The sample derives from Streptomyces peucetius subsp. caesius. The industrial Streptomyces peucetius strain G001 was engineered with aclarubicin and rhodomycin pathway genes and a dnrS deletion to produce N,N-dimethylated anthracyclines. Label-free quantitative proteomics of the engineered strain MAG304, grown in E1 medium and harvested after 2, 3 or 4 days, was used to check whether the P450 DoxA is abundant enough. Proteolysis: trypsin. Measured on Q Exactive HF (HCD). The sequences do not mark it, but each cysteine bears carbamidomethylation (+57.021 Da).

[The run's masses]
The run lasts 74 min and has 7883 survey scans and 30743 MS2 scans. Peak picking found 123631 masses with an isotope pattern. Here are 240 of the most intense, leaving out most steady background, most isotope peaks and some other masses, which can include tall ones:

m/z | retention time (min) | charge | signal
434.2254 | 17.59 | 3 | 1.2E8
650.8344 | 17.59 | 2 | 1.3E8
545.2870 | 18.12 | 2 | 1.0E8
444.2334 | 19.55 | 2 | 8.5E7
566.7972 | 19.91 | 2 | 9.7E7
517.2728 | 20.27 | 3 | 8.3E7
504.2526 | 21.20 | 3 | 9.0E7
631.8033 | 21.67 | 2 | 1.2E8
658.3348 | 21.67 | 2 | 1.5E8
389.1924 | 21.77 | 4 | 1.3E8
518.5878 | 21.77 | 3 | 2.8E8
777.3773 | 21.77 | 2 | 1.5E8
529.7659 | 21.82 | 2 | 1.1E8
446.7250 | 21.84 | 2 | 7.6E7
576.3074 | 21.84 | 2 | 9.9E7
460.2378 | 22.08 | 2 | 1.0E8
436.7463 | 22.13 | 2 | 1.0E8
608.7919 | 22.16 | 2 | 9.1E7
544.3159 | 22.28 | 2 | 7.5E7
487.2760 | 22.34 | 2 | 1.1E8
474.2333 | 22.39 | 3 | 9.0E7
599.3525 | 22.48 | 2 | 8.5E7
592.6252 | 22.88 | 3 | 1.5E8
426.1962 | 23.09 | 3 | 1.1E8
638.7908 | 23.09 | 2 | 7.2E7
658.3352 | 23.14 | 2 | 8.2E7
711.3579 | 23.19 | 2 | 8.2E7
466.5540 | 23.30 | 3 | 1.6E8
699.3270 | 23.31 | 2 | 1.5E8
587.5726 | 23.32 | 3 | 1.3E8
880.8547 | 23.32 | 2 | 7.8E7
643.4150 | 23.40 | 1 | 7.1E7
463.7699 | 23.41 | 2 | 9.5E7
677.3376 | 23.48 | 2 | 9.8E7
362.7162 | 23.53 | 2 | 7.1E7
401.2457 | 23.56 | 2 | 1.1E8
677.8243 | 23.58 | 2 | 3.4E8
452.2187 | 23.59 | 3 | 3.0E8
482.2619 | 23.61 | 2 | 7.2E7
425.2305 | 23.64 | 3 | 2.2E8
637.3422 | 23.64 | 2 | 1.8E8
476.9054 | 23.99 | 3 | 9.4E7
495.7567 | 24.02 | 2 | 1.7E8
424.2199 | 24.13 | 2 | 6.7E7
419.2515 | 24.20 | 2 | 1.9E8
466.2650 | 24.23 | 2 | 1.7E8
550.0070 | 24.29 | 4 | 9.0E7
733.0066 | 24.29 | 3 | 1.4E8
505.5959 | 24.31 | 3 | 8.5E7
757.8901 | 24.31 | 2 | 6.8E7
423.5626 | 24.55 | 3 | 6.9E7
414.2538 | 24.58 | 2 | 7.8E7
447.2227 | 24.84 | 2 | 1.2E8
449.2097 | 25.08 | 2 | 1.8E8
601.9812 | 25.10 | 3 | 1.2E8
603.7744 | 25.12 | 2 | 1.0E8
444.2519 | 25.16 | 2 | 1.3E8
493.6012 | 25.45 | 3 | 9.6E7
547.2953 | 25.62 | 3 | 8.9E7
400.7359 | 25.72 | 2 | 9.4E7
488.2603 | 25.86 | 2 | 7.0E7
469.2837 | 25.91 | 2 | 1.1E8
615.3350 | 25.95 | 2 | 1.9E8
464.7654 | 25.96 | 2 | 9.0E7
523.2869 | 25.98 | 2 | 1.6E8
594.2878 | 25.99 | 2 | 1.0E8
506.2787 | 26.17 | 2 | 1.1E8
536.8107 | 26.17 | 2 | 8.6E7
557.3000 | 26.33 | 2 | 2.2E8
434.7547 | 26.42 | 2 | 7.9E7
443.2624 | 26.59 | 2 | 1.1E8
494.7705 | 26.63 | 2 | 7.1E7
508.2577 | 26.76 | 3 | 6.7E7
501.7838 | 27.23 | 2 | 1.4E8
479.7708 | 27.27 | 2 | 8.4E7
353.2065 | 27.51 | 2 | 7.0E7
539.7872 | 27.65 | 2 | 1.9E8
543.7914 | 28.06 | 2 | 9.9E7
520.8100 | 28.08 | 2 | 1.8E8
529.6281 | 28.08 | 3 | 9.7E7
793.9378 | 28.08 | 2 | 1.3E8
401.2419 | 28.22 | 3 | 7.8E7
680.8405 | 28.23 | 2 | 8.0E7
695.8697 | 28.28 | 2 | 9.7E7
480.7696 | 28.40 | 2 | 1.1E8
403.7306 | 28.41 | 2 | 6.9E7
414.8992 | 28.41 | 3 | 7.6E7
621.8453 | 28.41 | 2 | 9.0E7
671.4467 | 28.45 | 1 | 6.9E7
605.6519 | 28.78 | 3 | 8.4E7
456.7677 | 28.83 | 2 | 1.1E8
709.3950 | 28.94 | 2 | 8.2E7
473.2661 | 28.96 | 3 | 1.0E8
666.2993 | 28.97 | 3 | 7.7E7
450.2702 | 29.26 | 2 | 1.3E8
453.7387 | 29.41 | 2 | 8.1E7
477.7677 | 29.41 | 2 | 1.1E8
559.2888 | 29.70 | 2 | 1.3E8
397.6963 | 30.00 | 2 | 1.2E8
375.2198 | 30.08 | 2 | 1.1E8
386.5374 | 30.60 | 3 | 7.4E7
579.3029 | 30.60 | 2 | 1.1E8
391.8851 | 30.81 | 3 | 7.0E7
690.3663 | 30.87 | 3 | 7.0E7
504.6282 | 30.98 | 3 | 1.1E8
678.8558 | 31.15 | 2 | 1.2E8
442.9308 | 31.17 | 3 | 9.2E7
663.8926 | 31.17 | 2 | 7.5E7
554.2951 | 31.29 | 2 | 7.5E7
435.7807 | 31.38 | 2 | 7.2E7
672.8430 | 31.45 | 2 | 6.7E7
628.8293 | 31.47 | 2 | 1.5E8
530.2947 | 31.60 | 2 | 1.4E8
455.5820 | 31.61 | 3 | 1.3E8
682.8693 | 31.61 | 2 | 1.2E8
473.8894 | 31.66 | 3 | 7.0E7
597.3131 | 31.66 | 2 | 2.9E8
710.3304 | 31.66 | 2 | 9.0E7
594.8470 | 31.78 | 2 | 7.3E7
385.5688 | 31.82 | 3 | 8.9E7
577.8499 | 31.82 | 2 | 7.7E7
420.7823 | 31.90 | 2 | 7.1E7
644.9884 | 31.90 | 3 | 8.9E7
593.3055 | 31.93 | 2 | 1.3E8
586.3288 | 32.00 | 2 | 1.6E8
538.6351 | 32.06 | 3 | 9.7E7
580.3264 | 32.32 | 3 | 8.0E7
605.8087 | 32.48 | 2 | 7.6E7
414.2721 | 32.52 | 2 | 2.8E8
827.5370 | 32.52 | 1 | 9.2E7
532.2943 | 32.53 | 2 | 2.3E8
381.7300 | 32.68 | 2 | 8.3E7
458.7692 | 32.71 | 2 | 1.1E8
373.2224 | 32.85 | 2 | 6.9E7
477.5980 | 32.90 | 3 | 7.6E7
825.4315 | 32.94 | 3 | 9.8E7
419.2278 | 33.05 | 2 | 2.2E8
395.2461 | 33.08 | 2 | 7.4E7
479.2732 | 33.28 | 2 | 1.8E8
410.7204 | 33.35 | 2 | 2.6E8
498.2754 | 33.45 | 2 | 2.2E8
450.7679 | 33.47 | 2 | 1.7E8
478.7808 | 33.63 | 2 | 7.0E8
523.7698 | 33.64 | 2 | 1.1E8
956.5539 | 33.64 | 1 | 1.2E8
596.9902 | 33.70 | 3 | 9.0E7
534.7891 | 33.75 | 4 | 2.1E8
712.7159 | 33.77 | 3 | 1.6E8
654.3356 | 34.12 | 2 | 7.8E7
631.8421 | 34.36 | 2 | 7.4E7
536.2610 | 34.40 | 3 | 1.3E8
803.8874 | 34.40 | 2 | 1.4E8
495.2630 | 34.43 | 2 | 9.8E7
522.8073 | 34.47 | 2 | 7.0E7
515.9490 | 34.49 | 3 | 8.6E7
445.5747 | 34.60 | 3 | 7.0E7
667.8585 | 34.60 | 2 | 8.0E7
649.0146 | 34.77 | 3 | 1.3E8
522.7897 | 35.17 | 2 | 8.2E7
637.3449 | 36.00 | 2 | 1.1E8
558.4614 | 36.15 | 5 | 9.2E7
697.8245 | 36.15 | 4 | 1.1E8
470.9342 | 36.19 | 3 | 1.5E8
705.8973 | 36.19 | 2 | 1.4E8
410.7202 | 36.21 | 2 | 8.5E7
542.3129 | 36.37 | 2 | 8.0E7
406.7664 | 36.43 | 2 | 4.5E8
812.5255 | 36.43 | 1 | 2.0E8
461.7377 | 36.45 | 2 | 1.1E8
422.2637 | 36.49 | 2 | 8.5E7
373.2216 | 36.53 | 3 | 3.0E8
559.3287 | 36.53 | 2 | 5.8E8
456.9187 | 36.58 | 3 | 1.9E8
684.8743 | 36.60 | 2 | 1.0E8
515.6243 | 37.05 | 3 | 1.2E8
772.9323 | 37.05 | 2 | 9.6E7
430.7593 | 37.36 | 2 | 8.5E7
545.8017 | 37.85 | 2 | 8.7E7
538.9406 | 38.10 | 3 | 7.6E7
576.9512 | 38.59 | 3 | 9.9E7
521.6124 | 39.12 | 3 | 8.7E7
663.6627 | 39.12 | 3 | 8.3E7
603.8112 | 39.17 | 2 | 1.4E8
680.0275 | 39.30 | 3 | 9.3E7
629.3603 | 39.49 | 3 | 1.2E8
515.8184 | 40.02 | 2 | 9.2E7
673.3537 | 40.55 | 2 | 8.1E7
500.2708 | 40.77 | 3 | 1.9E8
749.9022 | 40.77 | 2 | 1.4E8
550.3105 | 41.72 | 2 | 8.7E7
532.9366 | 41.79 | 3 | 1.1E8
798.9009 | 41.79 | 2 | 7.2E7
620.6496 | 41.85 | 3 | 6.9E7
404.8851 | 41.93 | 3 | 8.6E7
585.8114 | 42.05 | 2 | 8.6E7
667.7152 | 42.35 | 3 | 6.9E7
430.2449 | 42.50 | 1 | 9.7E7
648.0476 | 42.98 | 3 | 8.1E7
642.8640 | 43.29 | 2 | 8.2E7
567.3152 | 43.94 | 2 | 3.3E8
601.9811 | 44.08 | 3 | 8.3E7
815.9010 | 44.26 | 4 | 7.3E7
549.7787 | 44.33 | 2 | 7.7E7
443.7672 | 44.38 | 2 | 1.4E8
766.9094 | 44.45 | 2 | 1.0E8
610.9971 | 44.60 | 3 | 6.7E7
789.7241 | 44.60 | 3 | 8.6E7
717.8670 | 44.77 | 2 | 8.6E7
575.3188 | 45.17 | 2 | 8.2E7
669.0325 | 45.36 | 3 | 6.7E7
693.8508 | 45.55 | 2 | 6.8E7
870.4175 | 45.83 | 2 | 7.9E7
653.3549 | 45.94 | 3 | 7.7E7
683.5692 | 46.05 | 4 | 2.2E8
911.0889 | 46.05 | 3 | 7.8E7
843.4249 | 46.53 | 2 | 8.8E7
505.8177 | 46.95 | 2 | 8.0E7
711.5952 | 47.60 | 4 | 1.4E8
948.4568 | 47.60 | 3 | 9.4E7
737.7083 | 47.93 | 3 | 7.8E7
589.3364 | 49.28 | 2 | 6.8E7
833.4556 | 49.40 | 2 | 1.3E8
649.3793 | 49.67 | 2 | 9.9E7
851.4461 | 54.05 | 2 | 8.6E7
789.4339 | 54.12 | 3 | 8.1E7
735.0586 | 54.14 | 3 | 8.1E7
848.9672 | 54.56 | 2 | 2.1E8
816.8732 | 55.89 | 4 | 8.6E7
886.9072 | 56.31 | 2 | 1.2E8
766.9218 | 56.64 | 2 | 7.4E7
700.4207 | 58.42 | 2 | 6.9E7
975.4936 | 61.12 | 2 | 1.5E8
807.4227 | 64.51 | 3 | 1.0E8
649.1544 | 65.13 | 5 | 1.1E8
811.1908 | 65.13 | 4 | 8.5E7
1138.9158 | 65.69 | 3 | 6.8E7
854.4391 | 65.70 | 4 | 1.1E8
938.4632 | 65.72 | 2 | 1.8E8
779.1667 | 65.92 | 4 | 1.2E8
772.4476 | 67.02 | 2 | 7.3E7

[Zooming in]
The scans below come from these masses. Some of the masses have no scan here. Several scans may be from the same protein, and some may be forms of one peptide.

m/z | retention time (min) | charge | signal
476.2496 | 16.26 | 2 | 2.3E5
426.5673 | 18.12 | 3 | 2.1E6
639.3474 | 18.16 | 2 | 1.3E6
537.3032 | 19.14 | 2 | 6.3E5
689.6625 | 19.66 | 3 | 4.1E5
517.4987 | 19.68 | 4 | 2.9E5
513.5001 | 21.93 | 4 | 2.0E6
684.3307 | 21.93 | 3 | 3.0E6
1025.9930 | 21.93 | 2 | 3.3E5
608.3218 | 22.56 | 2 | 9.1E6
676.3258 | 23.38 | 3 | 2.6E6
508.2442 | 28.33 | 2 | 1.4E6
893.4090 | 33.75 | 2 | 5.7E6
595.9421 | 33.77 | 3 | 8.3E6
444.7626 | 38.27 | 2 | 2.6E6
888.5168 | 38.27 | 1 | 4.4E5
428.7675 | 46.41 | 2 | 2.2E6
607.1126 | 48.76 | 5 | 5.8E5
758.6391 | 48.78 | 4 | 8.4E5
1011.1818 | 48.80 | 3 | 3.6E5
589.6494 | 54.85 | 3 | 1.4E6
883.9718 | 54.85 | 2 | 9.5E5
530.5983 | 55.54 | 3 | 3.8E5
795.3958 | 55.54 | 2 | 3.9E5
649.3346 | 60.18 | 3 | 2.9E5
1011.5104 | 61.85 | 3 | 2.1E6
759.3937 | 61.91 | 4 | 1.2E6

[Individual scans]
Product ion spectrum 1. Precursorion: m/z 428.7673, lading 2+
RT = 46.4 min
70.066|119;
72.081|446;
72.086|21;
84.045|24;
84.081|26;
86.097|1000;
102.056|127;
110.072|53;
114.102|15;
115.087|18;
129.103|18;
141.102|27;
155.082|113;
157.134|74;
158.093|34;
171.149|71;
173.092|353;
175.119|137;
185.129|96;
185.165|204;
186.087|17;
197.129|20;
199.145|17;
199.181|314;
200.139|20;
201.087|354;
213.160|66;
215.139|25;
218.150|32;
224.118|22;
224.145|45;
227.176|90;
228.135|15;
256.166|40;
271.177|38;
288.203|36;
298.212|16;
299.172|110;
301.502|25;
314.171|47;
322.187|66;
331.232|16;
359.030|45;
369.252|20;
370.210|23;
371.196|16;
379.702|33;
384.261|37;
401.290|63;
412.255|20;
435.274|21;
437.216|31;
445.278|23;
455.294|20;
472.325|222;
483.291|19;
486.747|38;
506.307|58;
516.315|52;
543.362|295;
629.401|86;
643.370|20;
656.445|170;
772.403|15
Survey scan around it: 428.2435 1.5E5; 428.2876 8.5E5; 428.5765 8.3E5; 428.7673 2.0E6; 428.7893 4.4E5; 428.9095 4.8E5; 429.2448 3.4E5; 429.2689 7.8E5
Annotated peaks: 84.045 immonium E-H2O; 86.097 immonium L/I; 102.056 immonium E; 157.134 internal-LA-CO; 158.093 y1-NH3; 173.092 a2; 175.119 y1; 185.129 internal-LA; 201.087 b2; 256.166 internal-LAA; 271.177 y2-NH3; 288.203 y2; 298.212 internal-ALL; 314.171 b3; 369.252 internal-LAAL; 384.261 y3-NH3; 401.290 y3; 455.294 y4-NH3; 472.325 y4; 543.362 y5; 656.445 y6
Candidate: AELAALLR
ID confidence: highly likely
Runners-up: nothing close
Protein: MarR family transcriptional regulator (OGH68_14505, A0ABY6I9B6)
Probably co-isolated: LLLANLAK, charge 2, m/z 428.29; its peaks: 218.150 y2; 227.176 b2; 331.232 y3; 445.278 y4; 516.315 y5; 629.401 y6

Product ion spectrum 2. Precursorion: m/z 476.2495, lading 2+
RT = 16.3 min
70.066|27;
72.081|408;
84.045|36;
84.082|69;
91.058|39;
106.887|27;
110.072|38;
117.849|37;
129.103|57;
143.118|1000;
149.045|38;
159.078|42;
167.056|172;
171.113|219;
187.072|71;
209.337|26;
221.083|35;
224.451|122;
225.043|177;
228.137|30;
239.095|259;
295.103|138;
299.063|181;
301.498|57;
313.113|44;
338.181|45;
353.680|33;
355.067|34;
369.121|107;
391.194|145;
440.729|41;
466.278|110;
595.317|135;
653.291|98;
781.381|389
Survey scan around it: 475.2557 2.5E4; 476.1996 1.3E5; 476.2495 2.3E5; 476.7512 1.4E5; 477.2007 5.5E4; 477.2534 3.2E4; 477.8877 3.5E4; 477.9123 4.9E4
Annotated peaks: 72.081 immonium V; 84.045 immonium E-H2O; 84.082 immonium K-NH3; 129.103 y1-H2O; 143.118 a2; 159.078 internal-GE-CO; 171.113 b2; 187.072 internal-GE; 228.137 b3; 353.680 y5-H2O++; 391.194 y6++; 440.729 y7++; 466.278 y3; 595.317 y4; 781.381 y6
Candidate: AVGEEYRK
ID confidence: almost certain
Runners-up: nothing close

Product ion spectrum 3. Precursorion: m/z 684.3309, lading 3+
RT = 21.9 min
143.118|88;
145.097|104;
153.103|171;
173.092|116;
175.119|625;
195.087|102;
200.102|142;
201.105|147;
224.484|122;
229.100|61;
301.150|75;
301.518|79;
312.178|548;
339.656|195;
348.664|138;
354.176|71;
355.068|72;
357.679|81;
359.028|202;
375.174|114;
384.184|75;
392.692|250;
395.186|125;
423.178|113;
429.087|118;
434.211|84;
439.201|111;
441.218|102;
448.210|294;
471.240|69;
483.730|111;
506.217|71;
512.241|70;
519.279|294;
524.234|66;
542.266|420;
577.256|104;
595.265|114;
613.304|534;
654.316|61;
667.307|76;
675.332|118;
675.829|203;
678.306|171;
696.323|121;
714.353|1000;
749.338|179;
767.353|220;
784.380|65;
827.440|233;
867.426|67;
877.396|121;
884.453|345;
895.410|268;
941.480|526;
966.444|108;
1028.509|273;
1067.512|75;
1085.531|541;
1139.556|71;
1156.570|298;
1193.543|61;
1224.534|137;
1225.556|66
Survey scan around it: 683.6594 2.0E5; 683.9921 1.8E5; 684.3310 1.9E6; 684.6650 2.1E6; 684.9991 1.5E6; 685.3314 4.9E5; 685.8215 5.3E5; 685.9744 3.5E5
Annotated peaks: 145.097 internal-TA-CO; 173.092 internal-TA; 175.119 y1; 195.087 internal-GH; 200.102 internal-AQ; 201.105 a2; 229.100 b2; 301.150 internal-TAQ; 312.178 y2; 339.656 b7-H2O++; 348.664 b7++; 357.679 y6++; 375.174 b8-H2O++; 384.184 b8++; 395.186 a4; 423.178 b4; 439.201 b9-H2O++; 441.218 y3; 448.210 b9++; 471.240 y9++; 483.730 b10++; 506.217 b5-H2O; 512.241 b11++; 524.234 b5; 542.266 y4; 577.256 b6-H2O; 595.265 b6; 613.304 y5; 678.306 b7-H2O; 696.323 b7; 714.353 y6; 749.338 b8-H2O; 767.353 b8; 827.440 y7; 867.426 y8-NH3; 877.396 b9-H2O; 884.453 y8; 895.410 b9; 941.480 y9; 966.444 b10; 1028.509 y10; 1067.512 y11-H2O; 1085.531 y11; 1139.556 y12-NH3; 1156.570 y12; 1224.534 b14
Candidate: PMGHTATAQAGSGGLTATEHR
ID confidence: almost certain
Runners-up: nothing close

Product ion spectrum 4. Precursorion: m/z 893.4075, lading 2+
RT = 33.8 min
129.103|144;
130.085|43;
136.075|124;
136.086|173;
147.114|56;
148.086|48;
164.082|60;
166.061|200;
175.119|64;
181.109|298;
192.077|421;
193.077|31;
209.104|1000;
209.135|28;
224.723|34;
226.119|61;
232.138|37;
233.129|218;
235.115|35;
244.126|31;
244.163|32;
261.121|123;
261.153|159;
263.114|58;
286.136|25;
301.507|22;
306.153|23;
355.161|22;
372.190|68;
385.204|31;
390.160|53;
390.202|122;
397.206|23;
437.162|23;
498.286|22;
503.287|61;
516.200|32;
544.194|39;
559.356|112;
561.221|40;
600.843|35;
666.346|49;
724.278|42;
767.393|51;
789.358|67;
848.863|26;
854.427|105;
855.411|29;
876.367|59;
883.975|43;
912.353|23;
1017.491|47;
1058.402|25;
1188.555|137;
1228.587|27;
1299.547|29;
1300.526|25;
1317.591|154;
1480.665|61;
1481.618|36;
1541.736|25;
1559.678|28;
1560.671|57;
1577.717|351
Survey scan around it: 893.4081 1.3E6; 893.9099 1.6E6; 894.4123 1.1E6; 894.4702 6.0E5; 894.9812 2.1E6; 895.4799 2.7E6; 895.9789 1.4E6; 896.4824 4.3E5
Annotated peaks: 129.103 y1-H2O; 130.085 y1-NH3; 136.075 immonium Y; 147.114 y1; 181.109 a2; 209.104 b2; 244.126 y2-NH3; 261.153 y2; 306.153 b3; 372.190 y3-H2O; 390.202 y3; 503.287 y4; 666.346 y5; 767.393 y6; 789.358 y13++; 854.427 y7; 1017.491 y8; 1188.555 y10; 1317.591 y11; 1480.665 y12; 1560.671 y13-NH3; 1577.717 y13
Candidate: AHPYEGNYSTYLENK
ID confidence: almost certain
Runners-up: nothing close

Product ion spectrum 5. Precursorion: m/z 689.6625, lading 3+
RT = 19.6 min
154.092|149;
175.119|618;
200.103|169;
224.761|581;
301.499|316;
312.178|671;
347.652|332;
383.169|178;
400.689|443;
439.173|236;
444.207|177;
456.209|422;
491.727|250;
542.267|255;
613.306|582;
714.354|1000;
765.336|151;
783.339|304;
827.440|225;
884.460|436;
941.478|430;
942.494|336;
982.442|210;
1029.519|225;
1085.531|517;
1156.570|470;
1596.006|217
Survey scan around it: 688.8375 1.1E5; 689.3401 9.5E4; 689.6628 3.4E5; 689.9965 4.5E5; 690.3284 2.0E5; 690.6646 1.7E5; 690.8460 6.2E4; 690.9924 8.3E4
Against scan 3, this peptide measures about 15.99 Da heavier. The peaks in common include that scan's y4, y5, y6, y7, y8, y9, y11 and y12. Shifted by that mass, divided by the ion's charge: scan 3's b4 to 439.173, b8 to 783.339, b9++ to 456.209, b10 to 982.442, b10++ to 491.727.
Annotated peaks: 175.119 y1; 200.103 internal-AQ; 312.178 y2; 347.652 b7-H2O++; 383.169 b8-H2O++; 439.173 b4; 456.209 b9++; 491.727 b10++; 542.267 y4; 613.306 y5; 714.354 y6; 765.336 b8-H2O; 783.339 b8; 827.440 y7; 884.460 y8; 941.478 y9; 982.442 b10; 1085.531 y11; 1156.570 y12
Candidate: PM(+15.99)GHTATAQAGSGGLTATEHR
ID confidence: almost certain
Runners-up: nothing close

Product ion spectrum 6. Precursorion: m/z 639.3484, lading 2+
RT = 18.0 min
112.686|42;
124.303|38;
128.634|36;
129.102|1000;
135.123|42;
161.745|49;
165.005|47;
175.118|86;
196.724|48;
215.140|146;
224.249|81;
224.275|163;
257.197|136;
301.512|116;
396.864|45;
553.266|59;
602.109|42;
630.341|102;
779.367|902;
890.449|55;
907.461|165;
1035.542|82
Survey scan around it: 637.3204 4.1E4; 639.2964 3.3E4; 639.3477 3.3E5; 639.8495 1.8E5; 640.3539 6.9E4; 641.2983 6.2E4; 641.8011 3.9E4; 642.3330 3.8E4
Annotated peaks: 175.118 y1; 215.140 a2; 257.197 internal-KK; 553.266 y4; 630.341 precursor-H2O++; 779.367 y6; 907.461 y7
Candidate: EIKKPEYNTR
ID confidence: almost certain
Runners-up: nothing close

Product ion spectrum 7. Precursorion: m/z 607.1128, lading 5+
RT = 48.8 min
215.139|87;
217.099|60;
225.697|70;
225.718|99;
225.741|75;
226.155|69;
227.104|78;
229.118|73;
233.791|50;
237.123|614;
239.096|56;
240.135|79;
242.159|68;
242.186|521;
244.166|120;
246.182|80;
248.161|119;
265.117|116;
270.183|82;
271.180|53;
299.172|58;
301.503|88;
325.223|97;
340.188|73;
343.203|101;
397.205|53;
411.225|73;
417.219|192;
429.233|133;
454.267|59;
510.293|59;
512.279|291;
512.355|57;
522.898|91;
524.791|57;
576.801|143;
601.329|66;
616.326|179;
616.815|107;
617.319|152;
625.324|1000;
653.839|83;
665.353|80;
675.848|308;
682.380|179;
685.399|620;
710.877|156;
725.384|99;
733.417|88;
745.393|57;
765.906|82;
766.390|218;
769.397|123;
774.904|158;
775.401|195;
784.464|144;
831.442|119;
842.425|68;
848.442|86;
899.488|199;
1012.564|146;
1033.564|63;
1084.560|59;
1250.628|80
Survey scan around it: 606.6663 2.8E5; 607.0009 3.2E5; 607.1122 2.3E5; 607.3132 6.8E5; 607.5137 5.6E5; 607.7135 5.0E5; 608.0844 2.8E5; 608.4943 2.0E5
Annotated peaks: 237.123 a2; 265.117 b2; 299.172 internal-QAV; 340.188 internal-PEL; 411.225 internal-PELA; 417.219 y11+++; 512.279 y9++; 576.801 y10++; 616.326 y11-H2O++; 616.815 y11-NH3++; 617.319 y11-NH3++ M+1; 625.324 y11++; 675.848 y12++; 725.384 y13++; 842.425 y15++
Candidate: TYGQAVEKLETGAFSVTPELAQHGRGER
ID confidence: highly likely
Runners-up: nothing close

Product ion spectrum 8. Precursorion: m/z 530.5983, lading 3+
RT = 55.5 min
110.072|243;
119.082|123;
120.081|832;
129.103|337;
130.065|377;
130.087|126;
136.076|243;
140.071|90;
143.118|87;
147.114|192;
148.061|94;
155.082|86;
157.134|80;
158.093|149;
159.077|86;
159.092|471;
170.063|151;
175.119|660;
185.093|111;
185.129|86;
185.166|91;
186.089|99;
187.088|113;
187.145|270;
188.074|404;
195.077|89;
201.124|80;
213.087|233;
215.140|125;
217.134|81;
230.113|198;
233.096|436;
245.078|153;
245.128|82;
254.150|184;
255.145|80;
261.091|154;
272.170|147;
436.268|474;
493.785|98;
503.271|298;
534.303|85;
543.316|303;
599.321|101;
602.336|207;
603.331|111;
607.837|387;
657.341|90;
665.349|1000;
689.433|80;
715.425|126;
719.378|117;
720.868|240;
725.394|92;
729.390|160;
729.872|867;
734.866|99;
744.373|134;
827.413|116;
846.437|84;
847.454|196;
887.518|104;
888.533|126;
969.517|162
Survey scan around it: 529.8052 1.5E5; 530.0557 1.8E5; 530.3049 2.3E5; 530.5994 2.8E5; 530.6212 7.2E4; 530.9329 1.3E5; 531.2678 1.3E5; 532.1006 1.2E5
Annotated peaks: 158.093 y1-NH3; 159.092 immonium W; 175.119 y1; 233.096 a2; 245.078 internal-ED; 261.091 b2; 436.268 y7++; 493.785 y8++; 503.271 y4; 543.316 y9++; 599.321 y10-NH3++; 602.336 y5; 607.837 y10++; 665.349 y11++; 715.425 y6; 720.868 y12-H2O++; 729.872 y12++; 969.517 y8-NH3
Candidate: MEDEVDRLVAAWR
ID confidence: almost certain
Runners-up: nothing close
Protein: MarR family transcriptional regulator (OGH68_14505, A0ABY6I9B6)

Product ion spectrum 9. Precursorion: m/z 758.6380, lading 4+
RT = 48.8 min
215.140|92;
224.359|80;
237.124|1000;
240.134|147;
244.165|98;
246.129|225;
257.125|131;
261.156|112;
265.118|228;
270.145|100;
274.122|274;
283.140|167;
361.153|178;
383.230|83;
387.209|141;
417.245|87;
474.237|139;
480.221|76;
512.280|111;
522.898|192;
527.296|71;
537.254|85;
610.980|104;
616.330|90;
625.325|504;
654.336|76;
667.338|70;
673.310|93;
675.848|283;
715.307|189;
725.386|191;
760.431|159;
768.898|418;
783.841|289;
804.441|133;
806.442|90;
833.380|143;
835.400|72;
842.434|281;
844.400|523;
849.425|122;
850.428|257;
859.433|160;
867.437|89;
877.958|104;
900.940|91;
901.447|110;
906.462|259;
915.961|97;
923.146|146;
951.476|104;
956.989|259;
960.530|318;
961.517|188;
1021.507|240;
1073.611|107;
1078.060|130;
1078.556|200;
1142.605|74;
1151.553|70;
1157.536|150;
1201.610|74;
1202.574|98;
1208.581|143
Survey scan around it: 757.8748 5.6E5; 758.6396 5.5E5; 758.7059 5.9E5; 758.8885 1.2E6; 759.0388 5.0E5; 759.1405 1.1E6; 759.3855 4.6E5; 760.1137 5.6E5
The same neutral mass as scan 7, at another charge and at about the same time. Recurring here: scan 7's b2, y9++, y11++, y12++, y13++ and y15++.
Annotated peaks: 237.124 a2; 257.125 internal-GQA; 265.118 b2; 512.280 y9++; 625.325 y11++; 667.338 y12-NH3++; 675.848 y12++; 725.386 y13++; 768.898 y14++; 842.434 y15++; 859.433 b8-H2O; 877.958 y16++; 906.462 y17++; 923.146 y26+++; 956.989 y18++; 1021.507 y19++; 1078.060 y20++; 1078.556 y20++ M+1
Candidate: TYGQAVEKLETGAFSVTPELAQHGRGER
ID confidence: highly likely
Runners-up: nothing close

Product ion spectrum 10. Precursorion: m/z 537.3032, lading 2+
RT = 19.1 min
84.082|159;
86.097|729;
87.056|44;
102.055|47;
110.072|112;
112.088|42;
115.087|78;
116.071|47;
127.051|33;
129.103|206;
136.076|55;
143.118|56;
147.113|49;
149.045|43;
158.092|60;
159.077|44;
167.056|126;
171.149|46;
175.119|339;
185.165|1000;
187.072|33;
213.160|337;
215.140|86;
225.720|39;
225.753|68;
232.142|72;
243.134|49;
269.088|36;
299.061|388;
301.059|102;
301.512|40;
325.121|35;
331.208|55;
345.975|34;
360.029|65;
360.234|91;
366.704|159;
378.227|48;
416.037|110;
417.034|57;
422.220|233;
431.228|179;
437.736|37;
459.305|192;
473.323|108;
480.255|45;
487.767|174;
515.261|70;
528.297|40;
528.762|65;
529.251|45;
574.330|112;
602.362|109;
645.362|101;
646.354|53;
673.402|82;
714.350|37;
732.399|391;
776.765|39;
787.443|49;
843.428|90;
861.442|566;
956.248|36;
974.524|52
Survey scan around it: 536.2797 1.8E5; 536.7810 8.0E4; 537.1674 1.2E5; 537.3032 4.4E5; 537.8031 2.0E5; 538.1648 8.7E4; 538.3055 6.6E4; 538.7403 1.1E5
Annotated peaks: 84.082 immonium K-NH3; 86.097 immonium L/I; 102.055 immonium E; 112.088 immonium R-NH3; 158.092 y1-NH3; 159.077 internal-SA; 175.119 y1; 185.165 a2; 187.072 internal-AD; 213.160 b2; 215.140 internal-IE-CO; 232.142 y2; 243.134 internal-IE; 331.208 y3; 366.704 y7++; 422.220 y8-H2O++; 431.228 y8++; 459.305 y4; 487.767 y9++; 528.297 precursor-H2O++; 574.330 y5; 645.362 y6; 732.399 y7; 843.428 y8-H2O; 861.442 y8; 974.524 y9
Candidate: VIESADKVGR
ID confidence: highly likely
Runners-up: nothing close

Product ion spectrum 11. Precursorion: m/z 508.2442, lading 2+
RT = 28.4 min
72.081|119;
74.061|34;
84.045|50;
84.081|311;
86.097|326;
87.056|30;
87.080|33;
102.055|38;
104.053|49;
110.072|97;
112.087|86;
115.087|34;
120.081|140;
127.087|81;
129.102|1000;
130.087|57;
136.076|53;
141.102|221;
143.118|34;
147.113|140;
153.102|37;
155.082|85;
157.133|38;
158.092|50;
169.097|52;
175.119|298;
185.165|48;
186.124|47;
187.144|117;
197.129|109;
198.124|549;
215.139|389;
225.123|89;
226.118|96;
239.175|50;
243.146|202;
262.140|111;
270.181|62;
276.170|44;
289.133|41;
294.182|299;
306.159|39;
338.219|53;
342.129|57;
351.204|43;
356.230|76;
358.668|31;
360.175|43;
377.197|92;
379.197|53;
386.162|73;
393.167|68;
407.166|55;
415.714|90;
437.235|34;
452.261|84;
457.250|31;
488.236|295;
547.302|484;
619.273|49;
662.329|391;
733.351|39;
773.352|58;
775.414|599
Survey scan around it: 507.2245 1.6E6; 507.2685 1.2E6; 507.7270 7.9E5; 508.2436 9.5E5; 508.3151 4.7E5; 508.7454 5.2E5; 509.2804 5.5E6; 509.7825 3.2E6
Annotated peaks: 84.045 immonium E-H2O; 84.081 immonium K-NH3; 86.097 immonium L/I; 102.055 a1; 104.053 immonium M; 129.102 y1-H2O; 130.087 y1-NH3; 147.113 y1; 215.139 a2; 225.123 b2-H2O; 262.140 y2; 358.668 y6++; 379.197 b4-H2O; 488.236 y4; 619.273 y5; 773.352 y7
Candidate: ELGPMPEDK
ID confidence: almost certain
Runners-up: nothing close

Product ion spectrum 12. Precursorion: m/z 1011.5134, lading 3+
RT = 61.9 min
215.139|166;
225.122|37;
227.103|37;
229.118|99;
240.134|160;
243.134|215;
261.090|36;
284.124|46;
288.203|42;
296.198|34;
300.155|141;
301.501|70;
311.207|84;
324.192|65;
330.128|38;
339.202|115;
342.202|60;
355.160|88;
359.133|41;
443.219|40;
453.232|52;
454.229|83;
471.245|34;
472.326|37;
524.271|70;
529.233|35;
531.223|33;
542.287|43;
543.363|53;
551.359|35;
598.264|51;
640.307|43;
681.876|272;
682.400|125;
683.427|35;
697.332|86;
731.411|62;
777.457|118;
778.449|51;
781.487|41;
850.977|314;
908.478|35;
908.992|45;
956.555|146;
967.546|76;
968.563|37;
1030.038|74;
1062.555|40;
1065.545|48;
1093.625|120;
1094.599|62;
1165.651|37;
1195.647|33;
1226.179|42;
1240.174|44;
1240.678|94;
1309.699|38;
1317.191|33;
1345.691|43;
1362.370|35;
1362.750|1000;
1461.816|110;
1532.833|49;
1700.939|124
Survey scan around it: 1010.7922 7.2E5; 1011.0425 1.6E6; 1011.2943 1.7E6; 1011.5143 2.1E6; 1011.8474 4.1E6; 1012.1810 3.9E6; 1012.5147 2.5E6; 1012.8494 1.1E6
Annotated peaks: 215.139 a2; 225.122 b2-H2O; 229.118 internal-VE; 240.134 internal-PAA; 243.134 b2; 261.090 internal-ME; 284.124 internal-DPA; 288.203 y2; 300.155 internal-VEA; 324.192 b3-H2O; 339.202 internal-PAAV; 342.202 b3; 355.160 internal-DPAA; 359.133 internal-GWD; 453.232 b4-H2O; 471.245 b4; 472.326 y4; 524.271 b5-H2O; 542.287 b5; 543.363 y5; 681.876 y13++; 731.411 y14++; 850.977 y17++; 908.478 y18++; 956.555 y9; 1030.038 y20++; 1065.545 y21++; 1093.625 y10; 1362.750 y13; 1461.816 y14; 1532.833 y15; 1700.939 y17
Candidate: ELVEAMETAGWDPAAVPTAHGEQVAAILR
ID confidence: almost certain
Runners-up: nothing close

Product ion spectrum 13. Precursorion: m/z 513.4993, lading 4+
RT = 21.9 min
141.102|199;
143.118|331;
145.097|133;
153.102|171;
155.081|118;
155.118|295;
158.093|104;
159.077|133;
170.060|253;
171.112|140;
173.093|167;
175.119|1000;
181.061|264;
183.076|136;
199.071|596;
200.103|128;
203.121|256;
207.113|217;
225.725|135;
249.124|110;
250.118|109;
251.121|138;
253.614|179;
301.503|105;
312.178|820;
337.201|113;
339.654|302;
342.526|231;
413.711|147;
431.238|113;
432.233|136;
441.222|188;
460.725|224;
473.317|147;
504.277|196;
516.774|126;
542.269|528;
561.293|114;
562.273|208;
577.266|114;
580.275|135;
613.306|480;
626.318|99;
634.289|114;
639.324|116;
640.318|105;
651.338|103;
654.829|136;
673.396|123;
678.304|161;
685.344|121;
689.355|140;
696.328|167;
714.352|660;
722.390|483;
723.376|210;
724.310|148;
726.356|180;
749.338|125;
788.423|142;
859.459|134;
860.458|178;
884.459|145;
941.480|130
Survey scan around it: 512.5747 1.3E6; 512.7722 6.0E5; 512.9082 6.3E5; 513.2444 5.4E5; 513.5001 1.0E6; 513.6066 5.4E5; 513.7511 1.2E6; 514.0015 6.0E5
Same neutral mass as scan 3, at another charge and at about the same time. Shared peaks include scan 3's y1, y2, y3, y4, y5, y6, y8 and y9.
Annotated peaks: 158.093 y1-NH3; 175.119 y1; 253.614 b5-H2O++; 312.178 y2; 339.654 b7-H2O++; 441.222 y3; 542.269 y4; 613.306 y5; 678.304 b7-H2O; 714.352 y6; 749.338 b8-H2O; 884.459 y8; 941.480 y9
Candidate: PMGHTATAQAGSGGLTATEHR
ID confidence: highly likely
Runners-up: nothing close

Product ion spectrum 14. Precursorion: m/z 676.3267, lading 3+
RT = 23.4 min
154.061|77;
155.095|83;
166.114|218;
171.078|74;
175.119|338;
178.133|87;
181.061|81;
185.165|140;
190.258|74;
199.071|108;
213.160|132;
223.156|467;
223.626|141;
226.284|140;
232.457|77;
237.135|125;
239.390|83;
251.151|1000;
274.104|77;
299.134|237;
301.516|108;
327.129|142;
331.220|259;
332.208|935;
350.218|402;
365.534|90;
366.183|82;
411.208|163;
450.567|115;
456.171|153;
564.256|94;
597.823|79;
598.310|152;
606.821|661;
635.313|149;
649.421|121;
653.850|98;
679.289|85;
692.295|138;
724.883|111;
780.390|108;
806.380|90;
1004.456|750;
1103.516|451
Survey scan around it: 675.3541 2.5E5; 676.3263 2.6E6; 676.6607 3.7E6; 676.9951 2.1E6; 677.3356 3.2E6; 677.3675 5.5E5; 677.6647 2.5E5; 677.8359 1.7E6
Annotated peaks: no ion series assigned
Candidate: unassigned

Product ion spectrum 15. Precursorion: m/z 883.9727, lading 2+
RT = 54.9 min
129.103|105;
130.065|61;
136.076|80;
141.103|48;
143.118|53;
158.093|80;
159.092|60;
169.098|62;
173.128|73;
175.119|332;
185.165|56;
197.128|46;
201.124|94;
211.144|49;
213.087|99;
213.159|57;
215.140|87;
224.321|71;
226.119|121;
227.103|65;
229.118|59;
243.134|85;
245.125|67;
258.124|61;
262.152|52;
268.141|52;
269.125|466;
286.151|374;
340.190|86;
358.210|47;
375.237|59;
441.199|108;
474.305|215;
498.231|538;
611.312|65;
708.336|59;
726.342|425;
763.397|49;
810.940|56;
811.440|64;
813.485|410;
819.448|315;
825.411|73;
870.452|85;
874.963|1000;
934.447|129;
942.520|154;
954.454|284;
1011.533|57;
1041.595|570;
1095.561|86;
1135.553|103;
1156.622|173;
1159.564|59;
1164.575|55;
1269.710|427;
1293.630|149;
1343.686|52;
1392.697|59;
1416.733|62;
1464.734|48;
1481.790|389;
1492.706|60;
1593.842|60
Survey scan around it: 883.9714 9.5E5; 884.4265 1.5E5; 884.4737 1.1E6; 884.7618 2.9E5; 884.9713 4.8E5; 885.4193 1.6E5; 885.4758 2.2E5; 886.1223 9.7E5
Annotated peaks: 158.093 y1-NH3; 173.128 internal-LS-CO; 175.119 y1; 185.165 internal-VL-CO; 201.124 internal-LS; 211.144 internal-PL; 213.087 internal-PD; 213.159 internal-VL; 215.140 internal-LE-CO; 227.103 internal-EP; 229.118 internal-DL; 243.134 internal-LE; 245.125 y2-NH3; 262.152 y2; 268.141 b2-H2O; 269.125 b2-NH3; 286.151 b2; 358.210 y3-NH3; 375.237 y3; 441.199 internal-PDLD; 474.305 y4; 498.231 b4; 611.312 b5; 708.336 b6-H2O; 726.342 b6; 810.940 y14-NH3++; 811.440 y14-NH3++ M+1; 813.485 y7; 819.448 y14++; 825.411 b7; 874.963 precursor-H2O++; 942.520 y8; 954.454 b8; 1041.595 y9; 1156.622 y10; 1269.710 y11; 1293.630 b11; 1392.697 b12; 1481.790 y13
Candidate: ERPDLDVEPLEVLSR
ID confidence: almost certain
Runners-up: nothing close
Protein: MarR family transcriptional regulator (OGH68_14505, A0ABY6I9B6)

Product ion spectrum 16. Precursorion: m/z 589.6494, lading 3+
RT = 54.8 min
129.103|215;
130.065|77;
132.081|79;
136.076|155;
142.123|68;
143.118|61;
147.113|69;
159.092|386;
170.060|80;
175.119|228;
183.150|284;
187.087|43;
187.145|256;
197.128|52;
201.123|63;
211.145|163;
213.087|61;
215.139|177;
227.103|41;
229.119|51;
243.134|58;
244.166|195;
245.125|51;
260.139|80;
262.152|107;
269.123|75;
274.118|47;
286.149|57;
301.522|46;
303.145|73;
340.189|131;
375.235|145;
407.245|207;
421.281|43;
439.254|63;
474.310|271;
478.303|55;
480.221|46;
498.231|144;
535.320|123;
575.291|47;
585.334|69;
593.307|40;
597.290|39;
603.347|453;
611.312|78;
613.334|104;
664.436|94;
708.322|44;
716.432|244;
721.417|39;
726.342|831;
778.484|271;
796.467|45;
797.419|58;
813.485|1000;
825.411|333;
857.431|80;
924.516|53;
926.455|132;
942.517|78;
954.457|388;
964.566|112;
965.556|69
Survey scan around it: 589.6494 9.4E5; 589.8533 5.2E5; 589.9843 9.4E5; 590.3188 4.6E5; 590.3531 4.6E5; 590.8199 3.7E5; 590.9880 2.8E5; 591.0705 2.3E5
Same neutral mass as scan 15, at another charge and at about the same time. Recurring here: scan 15's b7, b8, y1, y2, y3, y4, y7 and y8.
Annotated peaks: 175.119 y1; 183.150 internal-PL-CO; 201.123 internal-LS; 211.145 internal-PL; 213.087 internal-PD; 215.139 internal-LE-CO; 227.103 internal-EP; 229.119 internal-DL; 243.134 internal-LE; 245.125 y2-NH3; 262.152 y2; 269.123 b2-NH3; 286.149 b2; 340.189 internal-EPL; 375.235 y3; 407.245 y7++; 439.254 internal-VEPL; 474.310 y4; 480.221 b4-H2O; 498.231 b4; 585.334 y5-H2O; 593.307 b5-H2O; 603.347 y5; 611.312 b5; 716.432 y6; 726.342 b6; 796.467 y7-NH3; 797.419 a7; 813.485 y7; 825.411 b7; 924.516 y8-H2O; 926.455 a8; 942.517 y8; 954.457 b8
Candidate: ERPDLDVEPLEVLSR
ID confidence: almost certain
Runners-up: nothing close
Protein: MarR family transcriptional regulator (OGH68_14505, A0ABY6I9B6)

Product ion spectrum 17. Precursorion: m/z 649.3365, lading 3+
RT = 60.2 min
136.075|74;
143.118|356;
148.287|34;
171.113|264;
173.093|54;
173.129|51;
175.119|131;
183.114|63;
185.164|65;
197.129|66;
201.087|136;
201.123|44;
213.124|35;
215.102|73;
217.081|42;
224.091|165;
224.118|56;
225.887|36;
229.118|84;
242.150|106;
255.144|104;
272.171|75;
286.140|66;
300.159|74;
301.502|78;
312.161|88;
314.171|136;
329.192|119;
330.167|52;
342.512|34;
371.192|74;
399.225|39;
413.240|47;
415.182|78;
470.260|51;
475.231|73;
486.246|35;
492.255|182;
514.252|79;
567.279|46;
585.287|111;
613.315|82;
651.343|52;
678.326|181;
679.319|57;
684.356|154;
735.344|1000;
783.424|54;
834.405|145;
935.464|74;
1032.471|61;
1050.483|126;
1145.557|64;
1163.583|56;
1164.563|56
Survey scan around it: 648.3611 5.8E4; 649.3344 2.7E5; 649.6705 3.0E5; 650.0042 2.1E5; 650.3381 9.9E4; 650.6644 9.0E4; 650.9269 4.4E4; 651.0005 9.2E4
Annotated peaks: 136.075 immonium Y; 143.118 a2; 171.113 b2; 173.093 internal-AE-CO; 173.129 internal-TV-CO; 175.119 y1; 183.114 internal-TV-H2O; 201.087 internal-AE; 201.123 internal-TV; 215.102 internal-VD; 217.081 internal-DT; 229.118 internal-EV; 242.150 b3; 255.144 y2-NH3; 272.171 y2; 314.171 internal-VDV; 329.192 y3; 330.167 internal-LDT; 371.192 b4; 399.225 internal-VAEV; 413.240 internal-VDVV; 415.182 internal-AEVD; 470.260 b5; 475.231 y4-NH3; 492.255 y4; 567.279 b6-H2O; 585.287 b6; 678.326 y6; 684.356 b7; 735.344 y7; 783.424 b8; 834.405 y8; 935.464 y9; 1032.471 y10-H2O; 1050.483 y10; 1145.557 y11-H2O
Candidate: AVAEVDVVLDTVGGEYGPR
ID confidence: almost certain
Runners-up: nothing close

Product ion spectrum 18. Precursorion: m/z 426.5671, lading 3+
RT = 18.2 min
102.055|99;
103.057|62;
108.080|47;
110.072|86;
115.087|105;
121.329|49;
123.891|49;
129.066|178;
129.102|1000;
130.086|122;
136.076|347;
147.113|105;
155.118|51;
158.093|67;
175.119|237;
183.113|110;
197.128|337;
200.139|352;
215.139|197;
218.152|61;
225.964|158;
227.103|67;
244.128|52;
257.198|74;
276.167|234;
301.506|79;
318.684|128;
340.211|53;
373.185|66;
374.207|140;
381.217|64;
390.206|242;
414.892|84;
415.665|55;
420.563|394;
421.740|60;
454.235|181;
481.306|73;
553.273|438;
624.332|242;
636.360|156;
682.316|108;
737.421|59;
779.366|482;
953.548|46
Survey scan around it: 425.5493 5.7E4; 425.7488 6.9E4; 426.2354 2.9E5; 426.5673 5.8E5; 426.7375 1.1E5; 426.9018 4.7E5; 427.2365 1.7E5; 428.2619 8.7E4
Same neutral mass as scan 6, at another charge and at about the same time. Shared peaks include that scan's y1, y4 and y6.
Annotated peaks: 102.055 a1; 136.076 immonium Y; 158.093 y1-NH3; 175.119 y1; 215.139 a2; 227.103 internal-PE; 257.198 internal-KK; 276.167 y2; 373.185 y3-NH3; 390.206 y3; 420.563 precursor-H2O+++; 454.235 y7++; 553.273 y4; 682.316 y5; 779.366 y6
Candidate: EIKKPEYNTR
ID confidence: almost certain
Runners-up: nothing close

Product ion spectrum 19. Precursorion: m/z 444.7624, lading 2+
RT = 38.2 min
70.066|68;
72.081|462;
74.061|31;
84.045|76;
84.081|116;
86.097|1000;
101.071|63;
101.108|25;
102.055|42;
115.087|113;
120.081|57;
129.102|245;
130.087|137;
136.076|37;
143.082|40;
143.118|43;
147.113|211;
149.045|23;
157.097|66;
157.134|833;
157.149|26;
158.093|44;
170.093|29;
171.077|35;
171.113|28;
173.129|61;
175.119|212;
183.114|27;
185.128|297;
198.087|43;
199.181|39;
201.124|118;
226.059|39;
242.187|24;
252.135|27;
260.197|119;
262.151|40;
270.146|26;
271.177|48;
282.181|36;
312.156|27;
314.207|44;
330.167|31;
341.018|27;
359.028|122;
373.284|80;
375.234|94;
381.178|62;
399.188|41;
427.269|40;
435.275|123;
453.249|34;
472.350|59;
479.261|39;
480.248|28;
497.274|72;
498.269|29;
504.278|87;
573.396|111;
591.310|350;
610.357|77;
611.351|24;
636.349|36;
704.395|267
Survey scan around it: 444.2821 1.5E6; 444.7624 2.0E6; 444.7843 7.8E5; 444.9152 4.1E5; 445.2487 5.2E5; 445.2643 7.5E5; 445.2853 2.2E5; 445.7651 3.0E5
Annotated peaks: 84.045 immonium E-H2O; 86.097 immonium L/I; 102.055 immonium E; 157.134 a2; 158.093 y1-NH3; 173.129 internal-LS-CO; 175.119 y1; 183.114 internal-LS-H2O; 185.128 b2; 201.124 internal-LS; 262.151 y2; 312.156 internal-LSE-H2O; 314.207 internal-ILS; 330.167 internal-LSE; 375.234 y3; 504.278 y4; 591.310 y5; 704.395 y6
Candidate: AILSELSR
ID confidence: highly likely
Runners-up: nothing close
Protein: MarR family transcriptional regulator (OGH68_14505, A0ABY6I9B6)

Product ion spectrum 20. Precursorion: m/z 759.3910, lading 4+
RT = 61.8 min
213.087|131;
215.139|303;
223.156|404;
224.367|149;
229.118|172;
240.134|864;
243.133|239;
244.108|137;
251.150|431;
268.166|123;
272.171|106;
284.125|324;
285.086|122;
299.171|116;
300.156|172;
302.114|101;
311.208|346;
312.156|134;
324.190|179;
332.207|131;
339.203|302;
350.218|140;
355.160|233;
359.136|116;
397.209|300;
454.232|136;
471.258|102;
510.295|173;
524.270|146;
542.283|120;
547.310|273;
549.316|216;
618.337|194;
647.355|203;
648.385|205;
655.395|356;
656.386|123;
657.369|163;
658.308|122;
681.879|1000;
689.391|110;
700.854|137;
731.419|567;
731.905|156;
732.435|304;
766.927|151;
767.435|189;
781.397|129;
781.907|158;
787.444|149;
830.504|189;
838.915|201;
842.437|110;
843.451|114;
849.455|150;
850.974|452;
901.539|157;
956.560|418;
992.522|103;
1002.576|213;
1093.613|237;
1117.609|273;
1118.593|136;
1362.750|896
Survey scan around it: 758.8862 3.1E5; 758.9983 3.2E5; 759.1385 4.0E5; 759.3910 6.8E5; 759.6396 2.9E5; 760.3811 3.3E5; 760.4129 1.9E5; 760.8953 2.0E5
Annotated peaks: 215.139 a2; 240.134 internal-PAA; 243.133 b2; 268.166 internal-AVP; 284.125 internal-DPA; 299.171 internal-QVA; 300.156 internal-VEA; 324.190 b3-H2O; 339.203 internal-PAAV; 355.160 internal-DPAA; 359.136 internal-GWD; 524.270 b5-H2O; 542.283 b5; 547.310 y10++; 681.879 y13++; 731.419 y14++; 766.927 y15++; 767.435 y15++ M+1; 850.974 y17++; 956.560 y9; 992.522 y19-H2O++; 1093.613 y10; 1362.750 y13
Candidate: ELVEAMETAGWDPAAVPTAHGEQVAAILR picked at isotope +2
ID confidence: highly likely
Runners-up: nothing close

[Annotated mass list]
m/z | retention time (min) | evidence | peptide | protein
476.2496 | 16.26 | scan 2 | AVGEEYRK | -
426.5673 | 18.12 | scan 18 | EIKKPEYNTR | -
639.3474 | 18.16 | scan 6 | EIKKPEYNTR | -
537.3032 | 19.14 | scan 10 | VIESADKVGR | -
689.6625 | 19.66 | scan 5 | PM(+15.99)GHTATAQAGSGGLTATEHR | -
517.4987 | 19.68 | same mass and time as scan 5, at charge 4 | PM(+15.99)GHTATAQAGSGGLTATEHR | -
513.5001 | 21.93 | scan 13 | PMGHTATAQAGSGGLTATEHR | -
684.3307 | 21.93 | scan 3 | PMGHTATAQAGSGGLTATEHR | -
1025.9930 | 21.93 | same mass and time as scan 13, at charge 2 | PMGHTATAQAGSGGLTATEHR | -
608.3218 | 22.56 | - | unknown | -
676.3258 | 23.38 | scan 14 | unknown | -
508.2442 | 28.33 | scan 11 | ELGPMPEDK | -
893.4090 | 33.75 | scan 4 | AHPYEGNYSTYLENK | -
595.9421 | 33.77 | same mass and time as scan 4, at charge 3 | AHPYEGNYSTYLENK | -
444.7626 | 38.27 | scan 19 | AILSELSR | MarR family transcriptional regulator (A0ABY6I9B6)
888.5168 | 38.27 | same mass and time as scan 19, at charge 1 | AILSELSR | MarR family transcriptional regulator (A0ABY6I9B6)
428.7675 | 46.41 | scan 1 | AELAALLR | MarR family transcriptional regulator (A0ABY6I9B6)
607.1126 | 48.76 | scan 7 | TYGQAVEKLETGAFSVTPELAQHGRGER | -
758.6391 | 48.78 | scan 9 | TYGQAVEKLETGAFSVTPELAQHGRGER | -
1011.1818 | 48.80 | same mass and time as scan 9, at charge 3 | TYGQAVEKLETGAFSVTPELAQHGRGER | -
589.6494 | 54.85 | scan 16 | ERPDLDVEPLEVLSR | MarR family transcriptional regulator (A0ABY6I9B6)
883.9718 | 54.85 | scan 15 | ERPDLDVEPLEVLSR | MarR family transcriptional regulator (A0ABY6I9B6)
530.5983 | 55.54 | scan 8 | MEDEVDRLVAAWR | MarR family transcriptional regulator (A0ABY6I9B6)
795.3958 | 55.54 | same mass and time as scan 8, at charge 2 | MEDEVDRLVAAWR | MarR family transcriptional regulator (A0ABY6I9B6)
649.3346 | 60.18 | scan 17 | AVAEVDVVLDTVGGEYGPR | -
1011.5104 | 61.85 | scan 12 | ELVEAMETAGWDPAAVPTAHGEQVAAILR | -
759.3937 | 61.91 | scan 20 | ELVEAMETAGWDPAAVPTAHGEQVAAILR picked at isotope +2 | -

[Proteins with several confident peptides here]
- Scans 1, 8, 15, 16 and 19: 4 peptides of MarR family transcriptional regulator (OGH68_14505, A0ABY6I9B6). These scans cover residues 1-13, 15-29, 136-143 and 147-154 of its 165 residues.